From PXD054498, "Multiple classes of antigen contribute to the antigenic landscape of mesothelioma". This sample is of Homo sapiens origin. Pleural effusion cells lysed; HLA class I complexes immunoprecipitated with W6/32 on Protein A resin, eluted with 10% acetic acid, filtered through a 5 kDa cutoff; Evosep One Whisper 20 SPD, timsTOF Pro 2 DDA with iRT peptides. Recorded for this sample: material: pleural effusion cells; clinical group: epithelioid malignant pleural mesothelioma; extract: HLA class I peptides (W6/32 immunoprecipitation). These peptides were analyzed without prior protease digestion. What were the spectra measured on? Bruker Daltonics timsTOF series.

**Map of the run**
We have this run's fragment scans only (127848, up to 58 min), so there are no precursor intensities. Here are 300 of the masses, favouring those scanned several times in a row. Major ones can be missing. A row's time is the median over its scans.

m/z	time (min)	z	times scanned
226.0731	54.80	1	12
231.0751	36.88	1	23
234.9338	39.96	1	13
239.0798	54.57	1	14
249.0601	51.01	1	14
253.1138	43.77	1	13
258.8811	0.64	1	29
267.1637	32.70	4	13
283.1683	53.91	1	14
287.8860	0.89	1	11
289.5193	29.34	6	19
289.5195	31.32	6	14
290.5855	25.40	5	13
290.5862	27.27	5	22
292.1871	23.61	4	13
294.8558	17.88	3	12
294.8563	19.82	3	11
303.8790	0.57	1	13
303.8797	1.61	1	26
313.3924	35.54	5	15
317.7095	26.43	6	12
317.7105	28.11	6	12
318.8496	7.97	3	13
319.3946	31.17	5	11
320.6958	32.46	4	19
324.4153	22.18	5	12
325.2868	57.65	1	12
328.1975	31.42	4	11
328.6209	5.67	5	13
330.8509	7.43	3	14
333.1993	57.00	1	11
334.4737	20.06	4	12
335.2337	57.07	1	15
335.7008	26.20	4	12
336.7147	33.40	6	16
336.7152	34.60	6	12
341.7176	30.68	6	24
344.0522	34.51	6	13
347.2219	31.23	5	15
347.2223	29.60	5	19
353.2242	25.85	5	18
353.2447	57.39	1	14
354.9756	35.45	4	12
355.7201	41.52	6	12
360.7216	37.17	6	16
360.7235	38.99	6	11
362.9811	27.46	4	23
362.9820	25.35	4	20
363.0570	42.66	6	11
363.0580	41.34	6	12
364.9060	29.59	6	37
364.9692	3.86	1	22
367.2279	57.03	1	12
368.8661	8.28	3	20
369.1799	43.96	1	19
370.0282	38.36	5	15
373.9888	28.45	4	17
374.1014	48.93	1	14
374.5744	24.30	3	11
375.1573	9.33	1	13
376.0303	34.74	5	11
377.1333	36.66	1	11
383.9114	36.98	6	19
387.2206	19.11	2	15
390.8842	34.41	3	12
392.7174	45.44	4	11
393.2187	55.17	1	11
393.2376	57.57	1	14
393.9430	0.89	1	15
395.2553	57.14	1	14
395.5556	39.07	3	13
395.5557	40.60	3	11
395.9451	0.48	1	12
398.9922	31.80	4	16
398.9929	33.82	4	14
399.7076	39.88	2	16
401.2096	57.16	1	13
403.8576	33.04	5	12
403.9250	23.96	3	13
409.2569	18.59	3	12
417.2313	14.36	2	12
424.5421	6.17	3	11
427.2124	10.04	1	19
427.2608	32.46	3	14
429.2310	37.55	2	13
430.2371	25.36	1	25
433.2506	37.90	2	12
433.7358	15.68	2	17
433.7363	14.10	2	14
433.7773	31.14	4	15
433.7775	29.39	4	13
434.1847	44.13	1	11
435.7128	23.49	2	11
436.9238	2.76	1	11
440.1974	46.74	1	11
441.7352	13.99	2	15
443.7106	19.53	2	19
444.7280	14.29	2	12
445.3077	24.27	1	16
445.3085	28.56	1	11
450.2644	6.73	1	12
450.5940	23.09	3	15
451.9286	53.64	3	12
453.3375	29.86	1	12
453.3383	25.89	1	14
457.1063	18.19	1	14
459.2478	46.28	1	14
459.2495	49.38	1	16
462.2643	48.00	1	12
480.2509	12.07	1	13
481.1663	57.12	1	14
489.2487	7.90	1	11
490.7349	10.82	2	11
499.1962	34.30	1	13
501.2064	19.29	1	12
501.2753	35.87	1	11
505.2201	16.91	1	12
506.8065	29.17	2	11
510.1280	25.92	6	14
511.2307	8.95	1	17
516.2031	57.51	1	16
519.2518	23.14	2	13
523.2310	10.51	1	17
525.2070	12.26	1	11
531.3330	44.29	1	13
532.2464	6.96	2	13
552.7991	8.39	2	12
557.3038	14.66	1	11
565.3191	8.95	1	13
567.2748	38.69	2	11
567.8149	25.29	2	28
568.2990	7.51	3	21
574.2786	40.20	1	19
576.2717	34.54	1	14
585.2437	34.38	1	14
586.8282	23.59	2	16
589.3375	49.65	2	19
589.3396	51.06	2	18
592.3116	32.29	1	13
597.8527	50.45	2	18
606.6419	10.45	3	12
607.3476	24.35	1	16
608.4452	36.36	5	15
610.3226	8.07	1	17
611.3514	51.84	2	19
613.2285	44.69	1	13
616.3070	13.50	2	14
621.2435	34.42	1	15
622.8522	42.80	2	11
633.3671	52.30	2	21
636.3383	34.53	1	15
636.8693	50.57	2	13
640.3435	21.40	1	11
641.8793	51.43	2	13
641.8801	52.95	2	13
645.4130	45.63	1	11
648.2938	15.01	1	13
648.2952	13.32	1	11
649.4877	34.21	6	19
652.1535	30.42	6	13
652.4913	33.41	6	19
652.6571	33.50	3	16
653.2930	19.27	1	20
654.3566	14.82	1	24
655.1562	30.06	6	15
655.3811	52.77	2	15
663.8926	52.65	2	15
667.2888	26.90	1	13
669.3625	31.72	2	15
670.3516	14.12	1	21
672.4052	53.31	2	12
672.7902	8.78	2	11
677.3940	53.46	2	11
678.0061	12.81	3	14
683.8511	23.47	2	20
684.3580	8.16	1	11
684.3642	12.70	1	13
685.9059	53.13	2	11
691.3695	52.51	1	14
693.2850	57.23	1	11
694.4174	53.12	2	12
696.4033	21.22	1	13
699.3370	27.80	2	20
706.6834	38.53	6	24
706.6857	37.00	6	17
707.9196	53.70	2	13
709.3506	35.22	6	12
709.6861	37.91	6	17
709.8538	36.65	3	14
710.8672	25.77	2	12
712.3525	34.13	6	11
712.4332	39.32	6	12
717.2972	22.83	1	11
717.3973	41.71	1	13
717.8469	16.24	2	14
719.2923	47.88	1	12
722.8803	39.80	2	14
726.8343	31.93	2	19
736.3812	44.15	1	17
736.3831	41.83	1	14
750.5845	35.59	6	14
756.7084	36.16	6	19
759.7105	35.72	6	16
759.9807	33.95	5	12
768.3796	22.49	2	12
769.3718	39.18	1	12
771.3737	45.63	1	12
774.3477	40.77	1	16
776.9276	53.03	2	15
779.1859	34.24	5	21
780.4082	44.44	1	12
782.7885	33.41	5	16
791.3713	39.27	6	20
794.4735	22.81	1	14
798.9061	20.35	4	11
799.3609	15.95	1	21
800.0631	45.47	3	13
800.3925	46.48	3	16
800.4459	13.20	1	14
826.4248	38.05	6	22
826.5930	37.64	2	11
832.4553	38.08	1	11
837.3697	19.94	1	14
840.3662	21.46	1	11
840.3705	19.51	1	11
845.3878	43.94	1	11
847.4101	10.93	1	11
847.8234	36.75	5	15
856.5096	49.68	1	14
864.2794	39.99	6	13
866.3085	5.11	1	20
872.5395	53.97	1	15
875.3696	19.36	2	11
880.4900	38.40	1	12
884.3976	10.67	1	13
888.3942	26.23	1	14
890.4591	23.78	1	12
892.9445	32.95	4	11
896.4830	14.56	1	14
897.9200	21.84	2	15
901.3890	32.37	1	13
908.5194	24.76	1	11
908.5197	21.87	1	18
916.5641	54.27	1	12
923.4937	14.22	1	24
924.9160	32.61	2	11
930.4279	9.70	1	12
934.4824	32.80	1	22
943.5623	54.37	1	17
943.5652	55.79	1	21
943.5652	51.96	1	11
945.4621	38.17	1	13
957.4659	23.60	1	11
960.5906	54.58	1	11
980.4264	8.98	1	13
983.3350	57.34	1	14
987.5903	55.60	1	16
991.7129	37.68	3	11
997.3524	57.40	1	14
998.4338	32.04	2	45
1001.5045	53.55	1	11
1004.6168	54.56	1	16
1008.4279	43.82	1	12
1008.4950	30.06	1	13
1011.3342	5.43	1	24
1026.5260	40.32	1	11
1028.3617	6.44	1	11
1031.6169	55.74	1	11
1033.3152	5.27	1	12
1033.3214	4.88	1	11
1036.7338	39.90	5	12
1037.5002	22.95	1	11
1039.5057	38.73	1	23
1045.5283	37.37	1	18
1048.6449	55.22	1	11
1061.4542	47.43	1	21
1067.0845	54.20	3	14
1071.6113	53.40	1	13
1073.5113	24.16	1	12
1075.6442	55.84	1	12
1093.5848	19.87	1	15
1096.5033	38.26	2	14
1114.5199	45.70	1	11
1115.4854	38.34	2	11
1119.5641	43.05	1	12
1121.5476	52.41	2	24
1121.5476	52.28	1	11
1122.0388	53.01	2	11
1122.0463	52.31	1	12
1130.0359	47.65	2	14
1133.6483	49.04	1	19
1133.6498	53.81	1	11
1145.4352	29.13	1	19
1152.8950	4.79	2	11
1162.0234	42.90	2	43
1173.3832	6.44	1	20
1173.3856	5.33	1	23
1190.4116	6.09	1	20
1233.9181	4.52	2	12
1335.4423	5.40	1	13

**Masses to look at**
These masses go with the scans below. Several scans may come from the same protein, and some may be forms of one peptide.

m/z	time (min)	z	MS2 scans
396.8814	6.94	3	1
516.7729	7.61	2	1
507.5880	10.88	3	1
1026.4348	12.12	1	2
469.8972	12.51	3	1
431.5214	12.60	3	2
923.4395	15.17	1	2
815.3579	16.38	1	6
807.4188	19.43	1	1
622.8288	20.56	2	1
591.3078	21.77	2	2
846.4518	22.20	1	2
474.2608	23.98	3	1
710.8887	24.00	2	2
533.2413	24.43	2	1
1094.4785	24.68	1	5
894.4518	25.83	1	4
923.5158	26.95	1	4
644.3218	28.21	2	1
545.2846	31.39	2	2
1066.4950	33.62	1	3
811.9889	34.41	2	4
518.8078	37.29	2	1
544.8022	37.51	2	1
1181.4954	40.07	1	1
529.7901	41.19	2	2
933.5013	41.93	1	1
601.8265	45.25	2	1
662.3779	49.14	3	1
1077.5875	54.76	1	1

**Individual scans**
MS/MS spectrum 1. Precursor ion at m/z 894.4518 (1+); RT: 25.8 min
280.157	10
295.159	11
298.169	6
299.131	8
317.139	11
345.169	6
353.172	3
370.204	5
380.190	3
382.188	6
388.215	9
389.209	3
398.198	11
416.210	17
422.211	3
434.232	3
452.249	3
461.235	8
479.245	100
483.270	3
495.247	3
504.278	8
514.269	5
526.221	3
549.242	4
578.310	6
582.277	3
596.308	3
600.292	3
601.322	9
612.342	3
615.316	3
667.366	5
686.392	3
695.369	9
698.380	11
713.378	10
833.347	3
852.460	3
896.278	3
Peaks accounted for: 295.159 y2; 382.188 y3; 479.245 y4; 578.310 y5; 317.139 b4; 416.210 b5; 600.292 b7; 713.378 b8; 461.235 y4-H2O; 299.131 b4-H2O; 398.198 b5-H2O; 495.247 b6-H2O; 582.277 b7-H2O; 695.369 b8-H2O; 388.215 a5; 280.157 int PSI-H2O; 298.169 int PSI; 345.169 int TSGV
Top candidate: ATSGVPSIY (prob. 0.99)
From: Lipolysis-stimulated lipoprotein receptor (LSR, Q86X29)

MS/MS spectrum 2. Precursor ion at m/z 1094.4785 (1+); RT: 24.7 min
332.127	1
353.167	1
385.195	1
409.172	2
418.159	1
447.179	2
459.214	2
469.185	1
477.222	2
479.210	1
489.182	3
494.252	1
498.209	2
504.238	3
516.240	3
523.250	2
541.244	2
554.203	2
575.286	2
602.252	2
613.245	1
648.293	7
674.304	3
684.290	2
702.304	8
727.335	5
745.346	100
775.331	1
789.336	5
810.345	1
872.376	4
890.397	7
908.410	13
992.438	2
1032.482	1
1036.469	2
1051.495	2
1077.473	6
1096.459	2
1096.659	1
Peaks accounted for: 648.293 y6; 745.346 y7; 908.410 y8; 447.179 b4; 702.304 b7; 789.336 b8; 727.335 y7-H2O; 684.290 b7-H2O; 872.376 b9-H2O; 674.304 a7
Top candidate: GEYPPGTSTW (prob. 0.99)
From: CCR4-NOT transcription complex subunit 7 (CNOT7, Q9UIV1)

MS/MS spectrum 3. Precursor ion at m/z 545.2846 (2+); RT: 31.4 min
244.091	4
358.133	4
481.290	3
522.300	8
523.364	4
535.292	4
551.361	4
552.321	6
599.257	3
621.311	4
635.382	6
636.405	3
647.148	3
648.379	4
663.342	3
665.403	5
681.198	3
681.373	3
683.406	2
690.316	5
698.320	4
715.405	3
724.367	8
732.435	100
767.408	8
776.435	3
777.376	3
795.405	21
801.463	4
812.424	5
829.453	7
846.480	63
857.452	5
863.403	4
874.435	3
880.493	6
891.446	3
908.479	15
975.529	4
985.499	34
Peaks accounted for: 522.300 y4; 635.382 y5; 732.435 y6; 846.480 y7; 244.091 b2; 358.133 b3; 724.367 b6; 795.405 b7; 715.405 y6-NH3; 829.453 y7-NH3; 767.408 a7; 481.290 int NPLR; 551.361 int PLRAL
Top candidate: NENPLRALY (prob. 0.99)
From: Serine/threonine-protein kinase PAK 2 (PAK2, Q13177) (or a close relative)

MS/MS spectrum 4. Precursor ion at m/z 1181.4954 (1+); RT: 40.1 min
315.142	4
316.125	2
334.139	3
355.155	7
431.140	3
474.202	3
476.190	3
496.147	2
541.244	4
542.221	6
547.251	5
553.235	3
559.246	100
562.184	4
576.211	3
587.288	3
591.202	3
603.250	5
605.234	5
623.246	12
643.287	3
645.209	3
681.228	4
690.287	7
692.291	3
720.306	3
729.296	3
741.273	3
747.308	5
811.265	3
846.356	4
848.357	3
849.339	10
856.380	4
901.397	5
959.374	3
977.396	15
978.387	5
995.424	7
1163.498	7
Peaks accounted for: 559.246 y4; 690.287 y5; 747.308 y6; 848.357 y7; 995.424 y8; 334.139 b3; 623.246 b6; 849.339 b8; 977.396 b9; 315.142 y2-H2O; 541.244 y4-H2O; 729.296 y6-H2O; 605.234 b6-H2O; 355.155 int PEQ; 978.387 b9 iso1
Top candidate: GEFTGMPEQW (prob. 0.99)
From: Serine/threonine-protein kinase PAK 2 (PAK2, Q13177) (or a close relative)

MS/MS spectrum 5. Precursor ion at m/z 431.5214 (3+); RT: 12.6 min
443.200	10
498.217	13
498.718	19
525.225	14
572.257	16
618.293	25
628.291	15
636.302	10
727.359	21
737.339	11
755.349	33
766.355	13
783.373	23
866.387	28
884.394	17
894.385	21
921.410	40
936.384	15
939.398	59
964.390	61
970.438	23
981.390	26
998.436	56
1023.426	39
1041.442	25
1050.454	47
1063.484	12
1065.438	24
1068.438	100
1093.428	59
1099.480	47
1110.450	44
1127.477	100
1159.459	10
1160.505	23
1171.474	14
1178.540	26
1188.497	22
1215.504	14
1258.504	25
Peaks accounted for: 636.302 y5; 783.373 y6; 998.436 b8; 1127.477 b9; 618.293 y5-H2O; 766.355 y6-NH3; 1160.505 y9-H2O; 1110.450 b9-NH3; 970.438 a8; 1099.480 a9
Top candidate: NEEHFRGQEF (prob. 0.99)
From: Methionine synthase (MTR, Q99707)

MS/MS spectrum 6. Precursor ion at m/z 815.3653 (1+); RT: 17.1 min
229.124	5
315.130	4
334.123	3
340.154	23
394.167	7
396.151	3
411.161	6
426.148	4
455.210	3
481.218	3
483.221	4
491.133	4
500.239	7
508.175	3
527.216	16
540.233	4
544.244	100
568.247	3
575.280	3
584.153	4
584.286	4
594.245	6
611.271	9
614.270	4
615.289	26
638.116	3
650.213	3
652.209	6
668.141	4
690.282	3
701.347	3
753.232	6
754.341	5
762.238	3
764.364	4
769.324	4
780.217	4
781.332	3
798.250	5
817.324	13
Peaks accounted for: 544.244 y5; 615.289 y6; 483.221 b6; 611.271 b7; 527.216 y5-NH3; 594.245 b7-NH3
Top candidate: AEAPGGQW (prob. 0.99)
From: Cardiolipin synthase (CMP-forming) (CRLS1, Q9UJA2)

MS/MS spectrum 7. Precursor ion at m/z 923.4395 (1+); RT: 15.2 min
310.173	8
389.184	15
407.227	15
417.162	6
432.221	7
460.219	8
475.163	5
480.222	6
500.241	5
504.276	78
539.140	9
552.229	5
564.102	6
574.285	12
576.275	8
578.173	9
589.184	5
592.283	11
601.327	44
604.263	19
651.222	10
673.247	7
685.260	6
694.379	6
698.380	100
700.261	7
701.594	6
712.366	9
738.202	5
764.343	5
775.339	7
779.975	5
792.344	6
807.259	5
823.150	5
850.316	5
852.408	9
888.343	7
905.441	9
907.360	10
Peaks accounted for: 407.227 y4; 592.283 y6; 852.408 y8; 460.219 b4; 604.263 b6; 792.344 b8; 574.285 y6-H2O; 775.339 b8-NH3; 432.221 a4; 576.275 a6; 764.343 a8; 905.441 precursor-H2O
Top candidate: APYQGSSTL (prob. 0.99)
From: CUB and sushi domain-containing protein 3 (CSMD3, Q7Z407)

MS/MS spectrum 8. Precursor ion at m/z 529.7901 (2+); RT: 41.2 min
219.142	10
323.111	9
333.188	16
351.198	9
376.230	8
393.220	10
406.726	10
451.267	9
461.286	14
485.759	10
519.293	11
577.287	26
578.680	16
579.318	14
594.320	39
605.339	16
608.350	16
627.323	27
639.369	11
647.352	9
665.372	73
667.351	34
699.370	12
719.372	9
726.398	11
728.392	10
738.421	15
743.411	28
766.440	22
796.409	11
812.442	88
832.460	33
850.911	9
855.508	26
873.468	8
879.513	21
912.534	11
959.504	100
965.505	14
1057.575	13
Peaks accounted for: 333.188 y2; 665.372 y5; 812.442 y6; 406.726 y6++; 959.504 y7; 579.318 b5; 726.398 b6; 219.142 a2; 461.286 int KGFK
Top candidate: VFFKGFKW (prob. 0.98)
From: NADH dehydrogenase [ubiquinone] 1 beta subcomplex subunit 3 (NDUFB3, O43676)

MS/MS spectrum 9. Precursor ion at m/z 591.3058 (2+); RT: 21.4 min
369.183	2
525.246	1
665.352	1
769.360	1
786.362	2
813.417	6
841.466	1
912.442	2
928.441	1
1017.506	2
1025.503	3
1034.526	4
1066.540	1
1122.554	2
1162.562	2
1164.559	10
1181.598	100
Peaks accounted for: 813.417 y6; 928.441 y7; 1025.503 y8; 369.183 b3; 1181.598 precursor
Top candidate: RPDYRNITF (prob. 0.90)
From: Methionine synthase (MTR, Q99707)

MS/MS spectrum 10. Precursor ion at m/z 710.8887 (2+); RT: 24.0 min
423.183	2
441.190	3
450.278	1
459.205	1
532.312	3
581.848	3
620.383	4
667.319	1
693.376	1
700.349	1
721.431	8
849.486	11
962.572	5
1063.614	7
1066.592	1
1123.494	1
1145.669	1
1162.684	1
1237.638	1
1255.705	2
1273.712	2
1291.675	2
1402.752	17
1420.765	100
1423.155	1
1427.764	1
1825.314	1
Peaks accounted for: 450.278 y3; 620.383 y5; 721.431 y6; 849.486 y7; 962.572 y8; 1063.614 y9; 532.312 y9++; 1162.684 y10; 581.848 y10++; 459.205 b4; 700.349 b6; 1145.669 y10-NH3; 1273.712 y11-H2O; 441.190 b4-H2O; 1420.765 precursor
Top candidate: EEVTLQTGIKRF (prob. 0.99)
From: Methionine synthase (MTR, Q99707)

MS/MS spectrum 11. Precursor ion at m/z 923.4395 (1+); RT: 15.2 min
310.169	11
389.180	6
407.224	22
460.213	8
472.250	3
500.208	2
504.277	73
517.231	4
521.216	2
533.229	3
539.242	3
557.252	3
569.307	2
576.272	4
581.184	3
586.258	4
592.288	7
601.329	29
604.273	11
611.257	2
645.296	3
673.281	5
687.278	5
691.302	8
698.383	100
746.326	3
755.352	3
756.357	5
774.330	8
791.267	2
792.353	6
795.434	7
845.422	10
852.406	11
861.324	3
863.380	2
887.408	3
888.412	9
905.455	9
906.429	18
Same precursor as scan 7 and at about the same time. The peaks in common include that scan's b4, b6, b8, y4, y6 and y8.
Peaks accounted for: 407.224 y4; 592.288 y6; 755.352 y7; 852.406 y8; 460.213 b4; 517.231 b5; 604.273 b6; 691.302 b7; 792.353 b8; 500.208 b5-NH3; 586.258 b6-H2O; 673.281 b7-H2O; 774.330 b8-H2O; 576.272 a6; 905.455 precursor-H2O; 906.429 precursor-NH3; 389.180 int PYQ; 533.229 int PYQGS
Top candidate: APYQGSSTL (prob. 0.99)
From: CUB and sushi domain-containing protein 3 (CSMD3, Q7Z407)

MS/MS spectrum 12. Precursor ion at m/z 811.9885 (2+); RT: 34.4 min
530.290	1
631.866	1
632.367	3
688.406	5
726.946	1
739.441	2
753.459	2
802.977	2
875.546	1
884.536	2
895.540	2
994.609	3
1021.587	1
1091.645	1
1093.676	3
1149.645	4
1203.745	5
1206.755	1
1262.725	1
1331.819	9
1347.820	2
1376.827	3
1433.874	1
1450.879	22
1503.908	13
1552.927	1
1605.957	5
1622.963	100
Peaks accounted for: 739.441 y6; 895.540 y7; 994.609 y8; 1093.676 y9; 1206.755 y10; 1450.879 y12; 530.290 b5; 884.536 b8; 1021.587 b9; 1149.645 b10; 1262.725 b11; 631.866 b11++; 688.406 b12++; 1503.908 b13; 802.977 precursor-H2O++; 1622.963 precursor
Top candidate: ATPFLVVRHQLLKT (prob. 0.99)
From: Cytochrome c oxidase subunit 7C, mitochondrial (COX7C, P15954)

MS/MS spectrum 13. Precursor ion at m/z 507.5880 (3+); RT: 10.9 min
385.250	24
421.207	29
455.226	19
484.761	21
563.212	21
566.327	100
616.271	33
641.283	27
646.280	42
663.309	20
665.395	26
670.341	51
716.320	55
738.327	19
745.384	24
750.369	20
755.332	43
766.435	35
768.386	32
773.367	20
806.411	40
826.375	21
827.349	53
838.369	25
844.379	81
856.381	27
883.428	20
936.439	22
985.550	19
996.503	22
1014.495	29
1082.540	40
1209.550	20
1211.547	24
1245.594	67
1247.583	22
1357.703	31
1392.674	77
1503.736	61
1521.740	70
Peaks accounted for: 566.327 y4; 665.395 y5; 766.435 y6; 1082.540 y9; 1245.594 y10; 1392.674 y11; 641.283 b5; 755.332 b6; 856.381 b7; 670.341 b11++; 838.369 b7-H2O; 385.250 int KQK
Top candidate: KFYDSNTVKQKY (prob. 0.99)
From: Serine/threonine-protein kinase PAK 2 (PAK2, Q13177)

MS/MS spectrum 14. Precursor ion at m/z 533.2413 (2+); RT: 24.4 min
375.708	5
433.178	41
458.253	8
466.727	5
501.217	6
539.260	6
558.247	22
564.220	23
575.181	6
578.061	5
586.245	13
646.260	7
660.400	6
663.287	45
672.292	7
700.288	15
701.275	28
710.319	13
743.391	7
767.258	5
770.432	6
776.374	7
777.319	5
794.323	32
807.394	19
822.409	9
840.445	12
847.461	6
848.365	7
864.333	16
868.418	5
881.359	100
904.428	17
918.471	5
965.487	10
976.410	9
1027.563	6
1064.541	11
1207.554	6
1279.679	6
Peaks accounted for: 433.178 y3; 564.220 y4; 663.287 y5; 794.323 y6; 881.359 y7; 646.260 y5-NH3; 864.333 y7-NH3
Top candidate: ALSMVMHNY (prob. 0.99)
From: Retroelement silencing factor 1 (RESF1, Q9HCM1)

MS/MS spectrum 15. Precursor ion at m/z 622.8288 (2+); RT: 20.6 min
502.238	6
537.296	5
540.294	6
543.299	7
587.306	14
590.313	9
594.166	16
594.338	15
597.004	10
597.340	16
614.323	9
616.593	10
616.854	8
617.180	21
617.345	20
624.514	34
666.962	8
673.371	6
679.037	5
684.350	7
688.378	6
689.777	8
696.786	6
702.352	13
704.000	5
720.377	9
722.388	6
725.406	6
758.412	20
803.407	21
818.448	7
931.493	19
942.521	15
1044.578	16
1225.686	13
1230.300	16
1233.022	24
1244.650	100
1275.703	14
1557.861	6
Peaks accounted for: 502.238 y4; 702.352 y6; 803.407 y7; 931.493 y8; 1044.578 y9; 942.521 b9; 540.294 b10++; 614.323 precursor-NH3++; 1244.650 precursor
Top candidate: AELKTSLAQHF (prob. 0.99)
From: tRNA (uracil-5-)-methyltransferase homolog A (TRMT2A, Q8IZ69)

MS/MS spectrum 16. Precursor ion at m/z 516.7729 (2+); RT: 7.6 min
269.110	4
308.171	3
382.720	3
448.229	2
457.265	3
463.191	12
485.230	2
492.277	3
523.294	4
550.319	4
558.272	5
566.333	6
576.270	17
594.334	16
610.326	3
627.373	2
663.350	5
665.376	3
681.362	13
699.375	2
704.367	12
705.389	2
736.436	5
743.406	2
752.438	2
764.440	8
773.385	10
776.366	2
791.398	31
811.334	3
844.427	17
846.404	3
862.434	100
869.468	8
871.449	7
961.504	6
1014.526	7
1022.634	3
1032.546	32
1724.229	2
Peaks accounted for: 269.110 y2; 463.191 y4; 576.270 y5; 704.367 y6; 791.398 y7; 862.434 y8; 961.504 y9; 457.265 b5; 627.373 b7; 764.440 b8; 382.720 b8++; 558.272 y5-H2O; 773.385 y7-H2O; 844.427 y8-H2O; 736.436 a8; 1032.546 precursor; 308.171 int IGH
Top candidate: AVASKIGHSY (prob. 0.99)
From: Caspase recruitment domain-containing protein 6 (CARD6, Q9BX69)

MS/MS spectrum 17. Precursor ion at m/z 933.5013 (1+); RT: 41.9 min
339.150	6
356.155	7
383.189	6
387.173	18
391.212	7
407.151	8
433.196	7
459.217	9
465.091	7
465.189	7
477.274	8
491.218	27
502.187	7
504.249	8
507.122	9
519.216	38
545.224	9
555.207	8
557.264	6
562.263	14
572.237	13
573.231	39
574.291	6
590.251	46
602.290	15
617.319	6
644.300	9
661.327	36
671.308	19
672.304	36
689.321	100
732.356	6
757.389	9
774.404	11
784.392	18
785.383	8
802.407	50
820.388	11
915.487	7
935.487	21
Peaks accounted for: 356.155 b4; 519.216 b5; 590.251 b6; 689.321 b7; 802.407 b8; 502.187 b5-NH3; 572.237 b6-H2O; 573.231 b6-NH3; 671.308 b7-H2O; 672.304 b7-NH3; 784.392 b8-H2O; 785.383 b8-NH3; 491.218 a5; 562.263 a6; 661.327 a7; 774.404 a8; 915.487 precursor-H2O; 602.290 int PNGYAV
Top candidate: SPNGYAVLL (prob. 0.95)
From: Putative RNA-binding protein 15B (RBM15B, Q8NDT2)

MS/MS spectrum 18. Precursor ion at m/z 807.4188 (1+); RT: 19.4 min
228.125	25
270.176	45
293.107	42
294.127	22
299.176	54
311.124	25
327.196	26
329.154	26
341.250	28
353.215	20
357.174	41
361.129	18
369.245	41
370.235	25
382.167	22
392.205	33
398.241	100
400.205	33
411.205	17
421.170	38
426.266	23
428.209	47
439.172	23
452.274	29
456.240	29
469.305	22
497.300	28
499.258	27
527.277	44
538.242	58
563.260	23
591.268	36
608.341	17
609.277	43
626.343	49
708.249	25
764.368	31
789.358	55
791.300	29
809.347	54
Peaks accounted for: 311.124 y2; 439.172 y4; 538.242 y5; 609.277 y6; 270.176 b3; 369.245 b4; 426.266 b5; 497.300 b6; 626.343 b7; 293.107 y2-H2O; 421.170 y4-H2O; 591.268 y6-H2O; 608.341 b7-H2O; 341.250 a4; 469.305 a6; 327.196 int VAVG; 357.174 int VGAE
Top candidate: VVAVGAEY (prob. 0.99)
From: NADH dehydrogenase [ubiquinone] 1 beta subcomplex subunit 3 (NDUFB3, O43676)

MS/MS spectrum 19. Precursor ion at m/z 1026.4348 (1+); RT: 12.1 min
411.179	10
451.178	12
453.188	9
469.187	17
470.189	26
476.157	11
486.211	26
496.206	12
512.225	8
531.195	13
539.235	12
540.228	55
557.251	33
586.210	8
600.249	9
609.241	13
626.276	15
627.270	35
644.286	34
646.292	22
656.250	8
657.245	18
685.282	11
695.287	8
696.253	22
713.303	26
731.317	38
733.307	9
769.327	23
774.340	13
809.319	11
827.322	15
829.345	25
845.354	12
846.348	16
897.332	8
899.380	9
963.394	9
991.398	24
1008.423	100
Peaks accounted for: 470.189 y4; 656.250 y6; 769.327 y7; 486.211 b4; 557.251 b5; 644.286 b6; 731.317 b7; 845.354 b8; 469.187 b4-NH3; 539.235 b5-H2O; 540.228 b5-NH3; 626.276 b6-H2O; 627.270 b6-NH3; 713.303 b7-H2O; 1008.423 precursor-H2O
Top candidate: QEIDASSNY (prob. 0.99)
From: Retroelement silencing factor 1 (RESF1, Q9HCM1)

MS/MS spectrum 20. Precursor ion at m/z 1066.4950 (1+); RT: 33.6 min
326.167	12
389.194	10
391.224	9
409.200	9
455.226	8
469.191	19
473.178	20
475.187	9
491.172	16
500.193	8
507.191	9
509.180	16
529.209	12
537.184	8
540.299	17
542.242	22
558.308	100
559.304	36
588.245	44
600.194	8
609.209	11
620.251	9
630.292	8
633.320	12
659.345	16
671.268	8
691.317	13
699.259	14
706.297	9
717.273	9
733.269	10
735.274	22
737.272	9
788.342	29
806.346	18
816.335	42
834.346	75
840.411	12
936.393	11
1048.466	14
Peaks accounted for: 558.308 y5; 659.345 y6; 509.180 b4; 735.274 b6; 834.346 b7; 540.299 y5-H2O; 491.172 b4-H2O; 717.273 b6-H2O; 816.335 b7-H2O; 806.346 a7; 1048.466 precursor-H2O; 326.167 int PEV; 559.304 y5 iso1
Top candidate: EYDTPEVTL (prob. 0.99)
From: Caspase recruitment domain-containing protein 6 (CARD6, Q9BX69)

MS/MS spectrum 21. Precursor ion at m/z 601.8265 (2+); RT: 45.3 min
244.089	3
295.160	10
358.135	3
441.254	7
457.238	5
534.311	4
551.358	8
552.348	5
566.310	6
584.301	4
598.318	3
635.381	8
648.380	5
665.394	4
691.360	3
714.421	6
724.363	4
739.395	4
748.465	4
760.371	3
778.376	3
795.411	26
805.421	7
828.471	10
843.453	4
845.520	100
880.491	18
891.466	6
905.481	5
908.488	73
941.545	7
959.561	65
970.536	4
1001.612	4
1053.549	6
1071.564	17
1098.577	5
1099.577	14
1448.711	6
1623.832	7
Against scan 3, the neutral mass is about 113.08 Da heavier. The peaks in common include scan 3's b2, b3, b6 and b7. Moved by the same mass: scan 3's y4 to 635.381 (y5 here), y5 to 748.465 (y6 here), y6 to 845.520 (y7 here), y7 to 959.561 (y8 here).
Peaks accounted for: 295.160 y2; 635.381 y5; 748.465 y6; 845.520 y7; 959.561 y8; 244.089 b2; 358.135 b3; 724.363 b6; 795.411 b7; 908.488 b8; 1071.564 b9; 828.471 y7-NH3; 778.376 b7-NH3; 891.466 b8-NH3; 1053.549 b9-H2O; 880.491 a8; 551.358 int PLRAL; 714.421 int PLRALY
Top candidate: NENPLRALYL (prob. 0.99)
From: Serine/threonine-protein kinase PAK 2 (PAK2, Q13177) (or a close relative)

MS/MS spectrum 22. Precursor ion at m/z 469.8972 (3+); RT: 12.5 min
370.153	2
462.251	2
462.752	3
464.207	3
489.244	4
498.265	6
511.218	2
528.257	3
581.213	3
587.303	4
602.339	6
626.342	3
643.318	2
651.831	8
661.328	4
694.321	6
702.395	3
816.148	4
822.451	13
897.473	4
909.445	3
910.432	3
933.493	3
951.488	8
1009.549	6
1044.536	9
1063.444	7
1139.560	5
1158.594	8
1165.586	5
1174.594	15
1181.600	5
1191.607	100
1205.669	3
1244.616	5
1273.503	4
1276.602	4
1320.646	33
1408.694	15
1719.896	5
Peaks accounted for: 370.153 y3; 626.342 y5; 897.473 y7; 1044.536 y8; 1191.607 y9; 1320.646 y10; 511.218 b4; 910.432 b7; 1139.560 b9; 1174.594 y9-NH3; 587.303 y9-H2O++; 651.831 y10-H2O++
Top candidate: SEFFRDKKTSY (prob. 0.99)
From: Caspase recruitment domain-containing protein 6 (CARD6, Q9BX69)

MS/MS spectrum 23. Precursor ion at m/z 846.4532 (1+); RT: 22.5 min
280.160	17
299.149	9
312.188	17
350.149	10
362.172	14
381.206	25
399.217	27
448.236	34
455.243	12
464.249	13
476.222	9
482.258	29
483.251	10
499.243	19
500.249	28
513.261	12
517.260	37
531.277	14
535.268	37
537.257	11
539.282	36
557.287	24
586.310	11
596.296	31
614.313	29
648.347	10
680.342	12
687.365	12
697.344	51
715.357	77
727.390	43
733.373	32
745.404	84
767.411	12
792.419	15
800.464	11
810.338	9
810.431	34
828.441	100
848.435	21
Peaks accounted for: 448.236 y5; 535.268 y6; 648.347 y7; 745.404 y8; 312.188 b3; 399.217 b4; 557.287 b6; 614.313 b7; 715.357 b8; 517.260 y6-H2O; 727.390 y8-H2O; 381.206 b4-H2O; 482.258 b5-H2O; 539.282 b6-H2O; 596.296 b7-H2O; 697.344 b8-H2O; 586.310 a7; 687.365 a8; 828.441 precursor-H2O; 513.261 int PLSTGG
Top candidate: TPLSTGGTL (prob. 0.99)
From: Transcriptional repressor p66-alpha (GATAD2A, Q86YP4)

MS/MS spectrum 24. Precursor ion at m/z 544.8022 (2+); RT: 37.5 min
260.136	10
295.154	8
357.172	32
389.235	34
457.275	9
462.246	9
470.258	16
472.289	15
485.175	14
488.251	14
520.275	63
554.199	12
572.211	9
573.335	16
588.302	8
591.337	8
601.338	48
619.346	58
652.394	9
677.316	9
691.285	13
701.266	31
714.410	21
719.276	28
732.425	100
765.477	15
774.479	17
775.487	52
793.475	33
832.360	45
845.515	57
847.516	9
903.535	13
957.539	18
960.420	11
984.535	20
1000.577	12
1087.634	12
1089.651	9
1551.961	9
Peaks accounted for: 389.235 y3; 520.275 y4; 619.346 y5; 732.425 y6; 845.515 y7; 357.172 b3; 470.258 b4; 601.338 y5-H2O; 714.410 y6-H2O; 957.539 y8-NH3; 260.136 int MK; 457.275 int ILVM; 472.289 int LVMK; 488.251 int VMKE
Top candidate: NEILVMKEL (prob. 0.99)
From: Serine/threonine-protein kinase PAK 2 (PAK2, Q13177)

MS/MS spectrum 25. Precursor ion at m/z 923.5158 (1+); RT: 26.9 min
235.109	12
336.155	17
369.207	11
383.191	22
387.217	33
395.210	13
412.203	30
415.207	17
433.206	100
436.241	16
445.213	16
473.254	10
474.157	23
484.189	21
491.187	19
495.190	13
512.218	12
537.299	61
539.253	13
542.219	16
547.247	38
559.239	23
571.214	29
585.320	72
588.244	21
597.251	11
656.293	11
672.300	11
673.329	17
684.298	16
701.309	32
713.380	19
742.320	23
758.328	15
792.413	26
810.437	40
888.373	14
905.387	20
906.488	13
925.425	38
Peaks accounted for: 387.217 y4; 585.320 y6; 713.380 y7; 810.437 y8; 436.241 b4; 537.299 b5; 792.413 b8; 369.207 y4-H2O; 906.488 precursor-NH3
Top candidate: IPQPTPASL (prob. 0.90); else LPGPATPAVT (prob. 0.05)
The fragments do not clearly separate these candidates.
From: Transcriptional repressor p66-alpha (GATAD2A, Q86YP4)

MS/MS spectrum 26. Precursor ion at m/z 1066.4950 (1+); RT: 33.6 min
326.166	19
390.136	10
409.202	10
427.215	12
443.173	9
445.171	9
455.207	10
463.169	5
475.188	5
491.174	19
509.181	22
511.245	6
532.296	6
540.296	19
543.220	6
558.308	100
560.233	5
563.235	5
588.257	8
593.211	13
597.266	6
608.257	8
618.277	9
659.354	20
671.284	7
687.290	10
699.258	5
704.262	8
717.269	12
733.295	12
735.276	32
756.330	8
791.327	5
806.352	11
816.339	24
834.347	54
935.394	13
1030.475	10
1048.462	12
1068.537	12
The same precursor as scan 20 and at about the same time. Recurring here: that scan's b4, b6, b7, y5 and y6.
Peaks accounted for: 558.308 y5; 659.354 y6; 509.181 b4; 735.276 b6; 834.347 b7; 935.394 b8; 540.296 y5-H2O; 491.174 b4-H2O; 717.269 b6-H2O; 816.339 b7-H2O; 806.352 a7; 1048.462 precursor-H2O; 326.166 int PEV; 427.215 int TPEV; 443.173 int DTPE
Top candidate: EYDTPEVTL (prob. 0.99)
From: Caspase recruitment domain-containing protein 6 (CARD6, Q9BX69)

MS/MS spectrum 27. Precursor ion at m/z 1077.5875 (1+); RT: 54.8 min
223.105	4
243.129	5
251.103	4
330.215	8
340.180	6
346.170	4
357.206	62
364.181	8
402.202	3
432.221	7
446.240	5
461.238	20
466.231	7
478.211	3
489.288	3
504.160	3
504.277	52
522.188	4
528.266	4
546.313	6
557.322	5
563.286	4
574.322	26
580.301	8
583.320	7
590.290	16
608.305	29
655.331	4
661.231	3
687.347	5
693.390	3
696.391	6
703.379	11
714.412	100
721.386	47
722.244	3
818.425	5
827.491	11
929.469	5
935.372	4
Peaks accounted for: 357.206 y3; 504.277 y4; 714.412 y6; 827.491 y7; 251.103 b2; 364.181 b3; 461.238 b4; 574.322 b5; 721.386 b6; 818.425 b7; 703.379 b6-H2O; 929.469 b8-NH3; 223.105 a2; 693.390 a6; 583.320 int PIFPQ
Top candidate: SYIPIFPQL (prob. 0.80); else SYIPLFPQL (prob. 0.20)
These differ only by I and L, which have the same mass.
From: Very-long-chain (3R)-3-hydroxyacyl-CoA dehydratase 2 (HACD2, Q6Y1H2) (or a close relative)

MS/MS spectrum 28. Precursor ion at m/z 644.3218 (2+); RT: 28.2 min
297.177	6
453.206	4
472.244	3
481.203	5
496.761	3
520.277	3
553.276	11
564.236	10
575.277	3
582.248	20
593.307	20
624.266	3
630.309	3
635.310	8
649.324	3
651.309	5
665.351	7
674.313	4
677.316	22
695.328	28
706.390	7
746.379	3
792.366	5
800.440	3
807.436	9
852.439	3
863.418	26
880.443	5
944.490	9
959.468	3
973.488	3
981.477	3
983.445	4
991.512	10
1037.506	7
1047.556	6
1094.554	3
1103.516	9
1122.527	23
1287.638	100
Peaks accounted for: 593.307 y5; 706.390 y6; 807.436 y7; 944.490 y8; 481.203 b4; 582.248 b5; 695.328 b6; 863.418 b8; 991.512 b9; 564.236 b5-H2O; 677.316 b6-H2O; 973.488 b9-H2O; 453.206 a4; 635.310 precursor-H2O++; 1287.638 precursor
Top candidate: DEVHTIPAKMF (prob. 0.99)
From: General transcription and DNA repair factor IIH helicase/translocase subunit XPB (ERCC3, P19447)

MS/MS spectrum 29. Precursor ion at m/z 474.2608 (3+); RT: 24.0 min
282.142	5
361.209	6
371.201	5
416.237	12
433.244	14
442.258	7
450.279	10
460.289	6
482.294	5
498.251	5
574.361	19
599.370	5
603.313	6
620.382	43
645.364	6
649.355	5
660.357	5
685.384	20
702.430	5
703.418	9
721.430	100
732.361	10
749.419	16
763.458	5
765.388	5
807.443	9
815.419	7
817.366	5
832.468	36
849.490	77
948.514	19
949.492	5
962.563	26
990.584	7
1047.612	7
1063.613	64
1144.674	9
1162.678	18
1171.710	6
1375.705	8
Same neutral mass as scan 10, in a different charge state and at about the same time. Shared peaks include scan 10's y3, y5, y6, y7, y8, y9 and y10.
Peaks accounted for: 450.279 y3; 620.382 y5; 721.430 y6; 361.209 y6++; 849.490 y7; 962.563 y8; 1063.613 y9; 1162.678 y10; 433.244 y3-NH3; 703.418 y6-H2O; 832.468 y7-NH3; 416.237 y7-H2O++; 1144.674 y10-H2O; 442.258 int VTLQ
Top candidate: EEVTLQTGIKRF (prob. 0.99)
From: Methionine synthase (MTR, Q99707)

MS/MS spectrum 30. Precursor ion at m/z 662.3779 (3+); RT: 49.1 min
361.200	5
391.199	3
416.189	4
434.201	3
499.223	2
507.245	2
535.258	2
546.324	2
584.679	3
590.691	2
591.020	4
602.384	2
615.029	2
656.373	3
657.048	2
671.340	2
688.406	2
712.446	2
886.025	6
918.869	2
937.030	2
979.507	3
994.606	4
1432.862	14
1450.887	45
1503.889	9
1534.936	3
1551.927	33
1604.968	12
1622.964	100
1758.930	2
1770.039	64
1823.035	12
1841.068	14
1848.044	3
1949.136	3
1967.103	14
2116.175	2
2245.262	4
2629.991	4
Peaks accounted for: 602.384 y5; 994.606 y8; 1450.887 y12; 1551.927 y13; 1622.964 y14; 1770.039 y15; 590.691 y15+++; 1841.068 y16; 434.201 b5; 1432.862 y12-H2O; 1604.968 y14-H2O; 416.189 b5-H2O; 1848.044 b17-H2O; 656.373 precursor-H2O+++; 391.199 int AFAT; 712.446 int PFLVVR; 591.020 y15+++ iso1
Top candidate: GSAFATPFLVVRHQLLKT (prob. 0.90)
From: Cytochrome c oxidase subunit 7C, mitochondrial (COX7C, P15954)

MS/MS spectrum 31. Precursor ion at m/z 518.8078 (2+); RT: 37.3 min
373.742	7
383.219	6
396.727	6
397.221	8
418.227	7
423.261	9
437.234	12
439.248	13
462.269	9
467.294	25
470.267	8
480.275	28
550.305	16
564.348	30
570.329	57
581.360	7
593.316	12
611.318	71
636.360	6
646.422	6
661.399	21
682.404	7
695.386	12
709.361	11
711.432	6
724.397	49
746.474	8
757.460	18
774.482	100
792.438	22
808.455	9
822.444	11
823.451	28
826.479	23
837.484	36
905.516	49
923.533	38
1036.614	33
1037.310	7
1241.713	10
Peaks accounted for: 570.329 y5; 826.479 y7; 923.533 y8; 462.269 y8++; 467.294 b4; 564.348 b5; 661.399 b6; 774.482 b7; 905.516 b8; 757.460 b7-NH3; 1036.614 precursor
Top candidate: LPKQPPLML (prob. 0.99)
From: Ran-binding protein 10 (RANBP10, Q6VN20)

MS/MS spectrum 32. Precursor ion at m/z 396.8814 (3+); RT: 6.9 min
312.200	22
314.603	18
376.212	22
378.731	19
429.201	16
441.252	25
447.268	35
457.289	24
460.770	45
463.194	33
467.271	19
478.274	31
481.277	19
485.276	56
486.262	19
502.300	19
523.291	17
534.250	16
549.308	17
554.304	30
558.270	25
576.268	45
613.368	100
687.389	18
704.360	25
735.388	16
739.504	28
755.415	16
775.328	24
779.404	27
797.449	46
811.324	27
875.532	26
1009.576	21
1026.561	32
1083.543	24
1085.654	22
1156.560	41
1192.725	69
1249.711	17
Relative to scan 16, the neutral mass is about 156.09 Da heavier. The peaks in common include that scan's y4, y5 and y6. Moved by the same mass, divided by the ion's charge: scan 16's b5 to 613.368 (b6 here), b8++ to 460.770 (b9++ here).
Peaks accounted for: 463.194 y4; 576.268 y5; 704.360 y6; 485.276 b5; 613.368 b6; 460.770 b9++; 558.270 y5-H2O; 467.271 b5-H2O
Top candidate: RAVASKIGHSY (prob. 0.99)
From: Caspase recruitment domain-containing protein 6 (CARD6, Q9BX69)

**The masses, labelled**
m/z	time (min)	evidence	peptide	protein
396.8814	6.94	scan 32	RAVASKIGHSY	CARD6
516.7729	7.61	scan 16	AVASKIGHSY	CARD6
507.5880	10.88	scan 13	KFYDSNTVKQKY	PAK2
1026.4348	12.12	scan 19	QEIDASSNY	RESF1
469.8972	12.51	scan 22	SEFFRDKKTSY	CARD6
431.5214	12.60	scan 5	NEEHFRGQEF	MTR
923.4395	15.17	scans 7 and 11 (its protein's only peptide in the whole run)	APYQGSSTL	CSMD3 (rests on one peptide)
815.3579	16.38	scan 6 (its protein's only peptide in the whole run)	AEAPGGQW	CRLS1 (rests on one peptide)
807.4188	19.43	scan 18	VVAVGAEY	NDUFB3
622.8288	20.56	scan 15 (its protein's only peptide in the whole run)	AELKTSLAQHF	TRMT2A (rests on one peptide)
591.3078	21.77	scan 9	RPDYRNITF	MTR
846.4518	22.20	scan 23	TPLSTGGTL	GATAD2A
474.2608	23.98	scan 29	EEVTLQTGIKRF	MTR
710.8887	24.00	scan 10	EEVTLQTGIKRF	MTR
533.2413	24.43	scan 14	ALSMVMHNY	RESF1
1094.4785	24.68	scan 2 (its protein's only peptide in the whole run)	GEYPPGTSTW	CNOT7 (rests on one peptide)
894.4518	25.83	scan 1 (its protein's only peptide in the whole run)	ATSGVPSIY	LSR (rests on one peptide)
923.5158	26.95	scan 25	IPQPTPASL	GATAD2A
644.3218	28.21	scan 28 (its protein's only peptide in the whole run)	DEVHTIPAKMF	ERCC3 (rests on one peptide)
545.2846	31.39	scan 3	NENPLRALY	PAK2 (or a close relative)
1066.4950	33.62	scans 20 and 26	EYDTPEVTL	CARD6
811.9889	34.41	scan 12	ATPFLVVRHQLLKT	COX7C
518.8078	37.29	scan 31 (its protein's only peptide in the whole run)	LPKQPPLML	RANBP10 (rests on one peptide)
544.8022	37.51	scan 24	NEILVMKEL	PAK2
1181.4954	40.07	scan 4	GEFTGMPEQW	PAK2 (or a close relative)
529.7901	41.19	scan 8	VFFKGFKW	NDUFB3
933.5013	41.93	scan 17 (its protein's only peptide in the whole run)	SPNGYAVLL	RBM15B (rests on one peptide)
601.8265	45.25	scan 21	NENPLRALYL	PAK2 (or a close relative)
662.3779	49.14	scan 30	GSAFATPFLVVRHQLLKT	COX7C
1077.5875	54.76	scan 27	SYIPIFPQL (I or L uncertain)	HACD2 (or a close relative)

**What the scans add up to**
- Scans 3, 4, 13, 21 and 24: 5 peptides of Serine/threonine-protein kinase PAK 2 (PAK2, Q13177). These scans cover residues 93-102, 128-139, 293-301 and 445-454 of its 524 residues. 3 of the peptides could also come from a close relative.
- Scans 5, 9, 10 and 29: 3 peptides of Methionine synthase (MTR, Q99707). These scans cover residues 47-56, 130-141 and 161-169 of its 1265 residues.
- Scans 8 and 18: 2 peptides of NADH dehydrogenase [ubiquinone] 1 beta subcomplex subunit 3 (NDUFB3, O43676). These scans cover residues 66-73 and 79-86 of its 98 residues.
- Scans 12 and 30: 2 peptides of Cytochrome c oxidase subunit 7C, mitochondrial (COX7C, P15954). These scans cover residues 46-63 of its 63 residues.
- Scans 14 and 19: 2 peptides of Retroelement silencing factor 1 (RESF1, Q9HCM1). These scans cover residues 737-745 and 1023-1031 of its 1747 residues.
- Scans 16, 20, 22, 26 and 32: 4 peptides of Caspase recruitment domain-containing protein 6 (CARD6, Q9BX69). These scans cover residues 145-155, 168-176 and 843-853 of its 1037 residues.
- Scans 23 and 25: 2 peptides of Transcriptional repressor p66-alpha (GATAD2A, Q86YP4). These scans cover residues 306-314 and 586-594 of its 633 residues.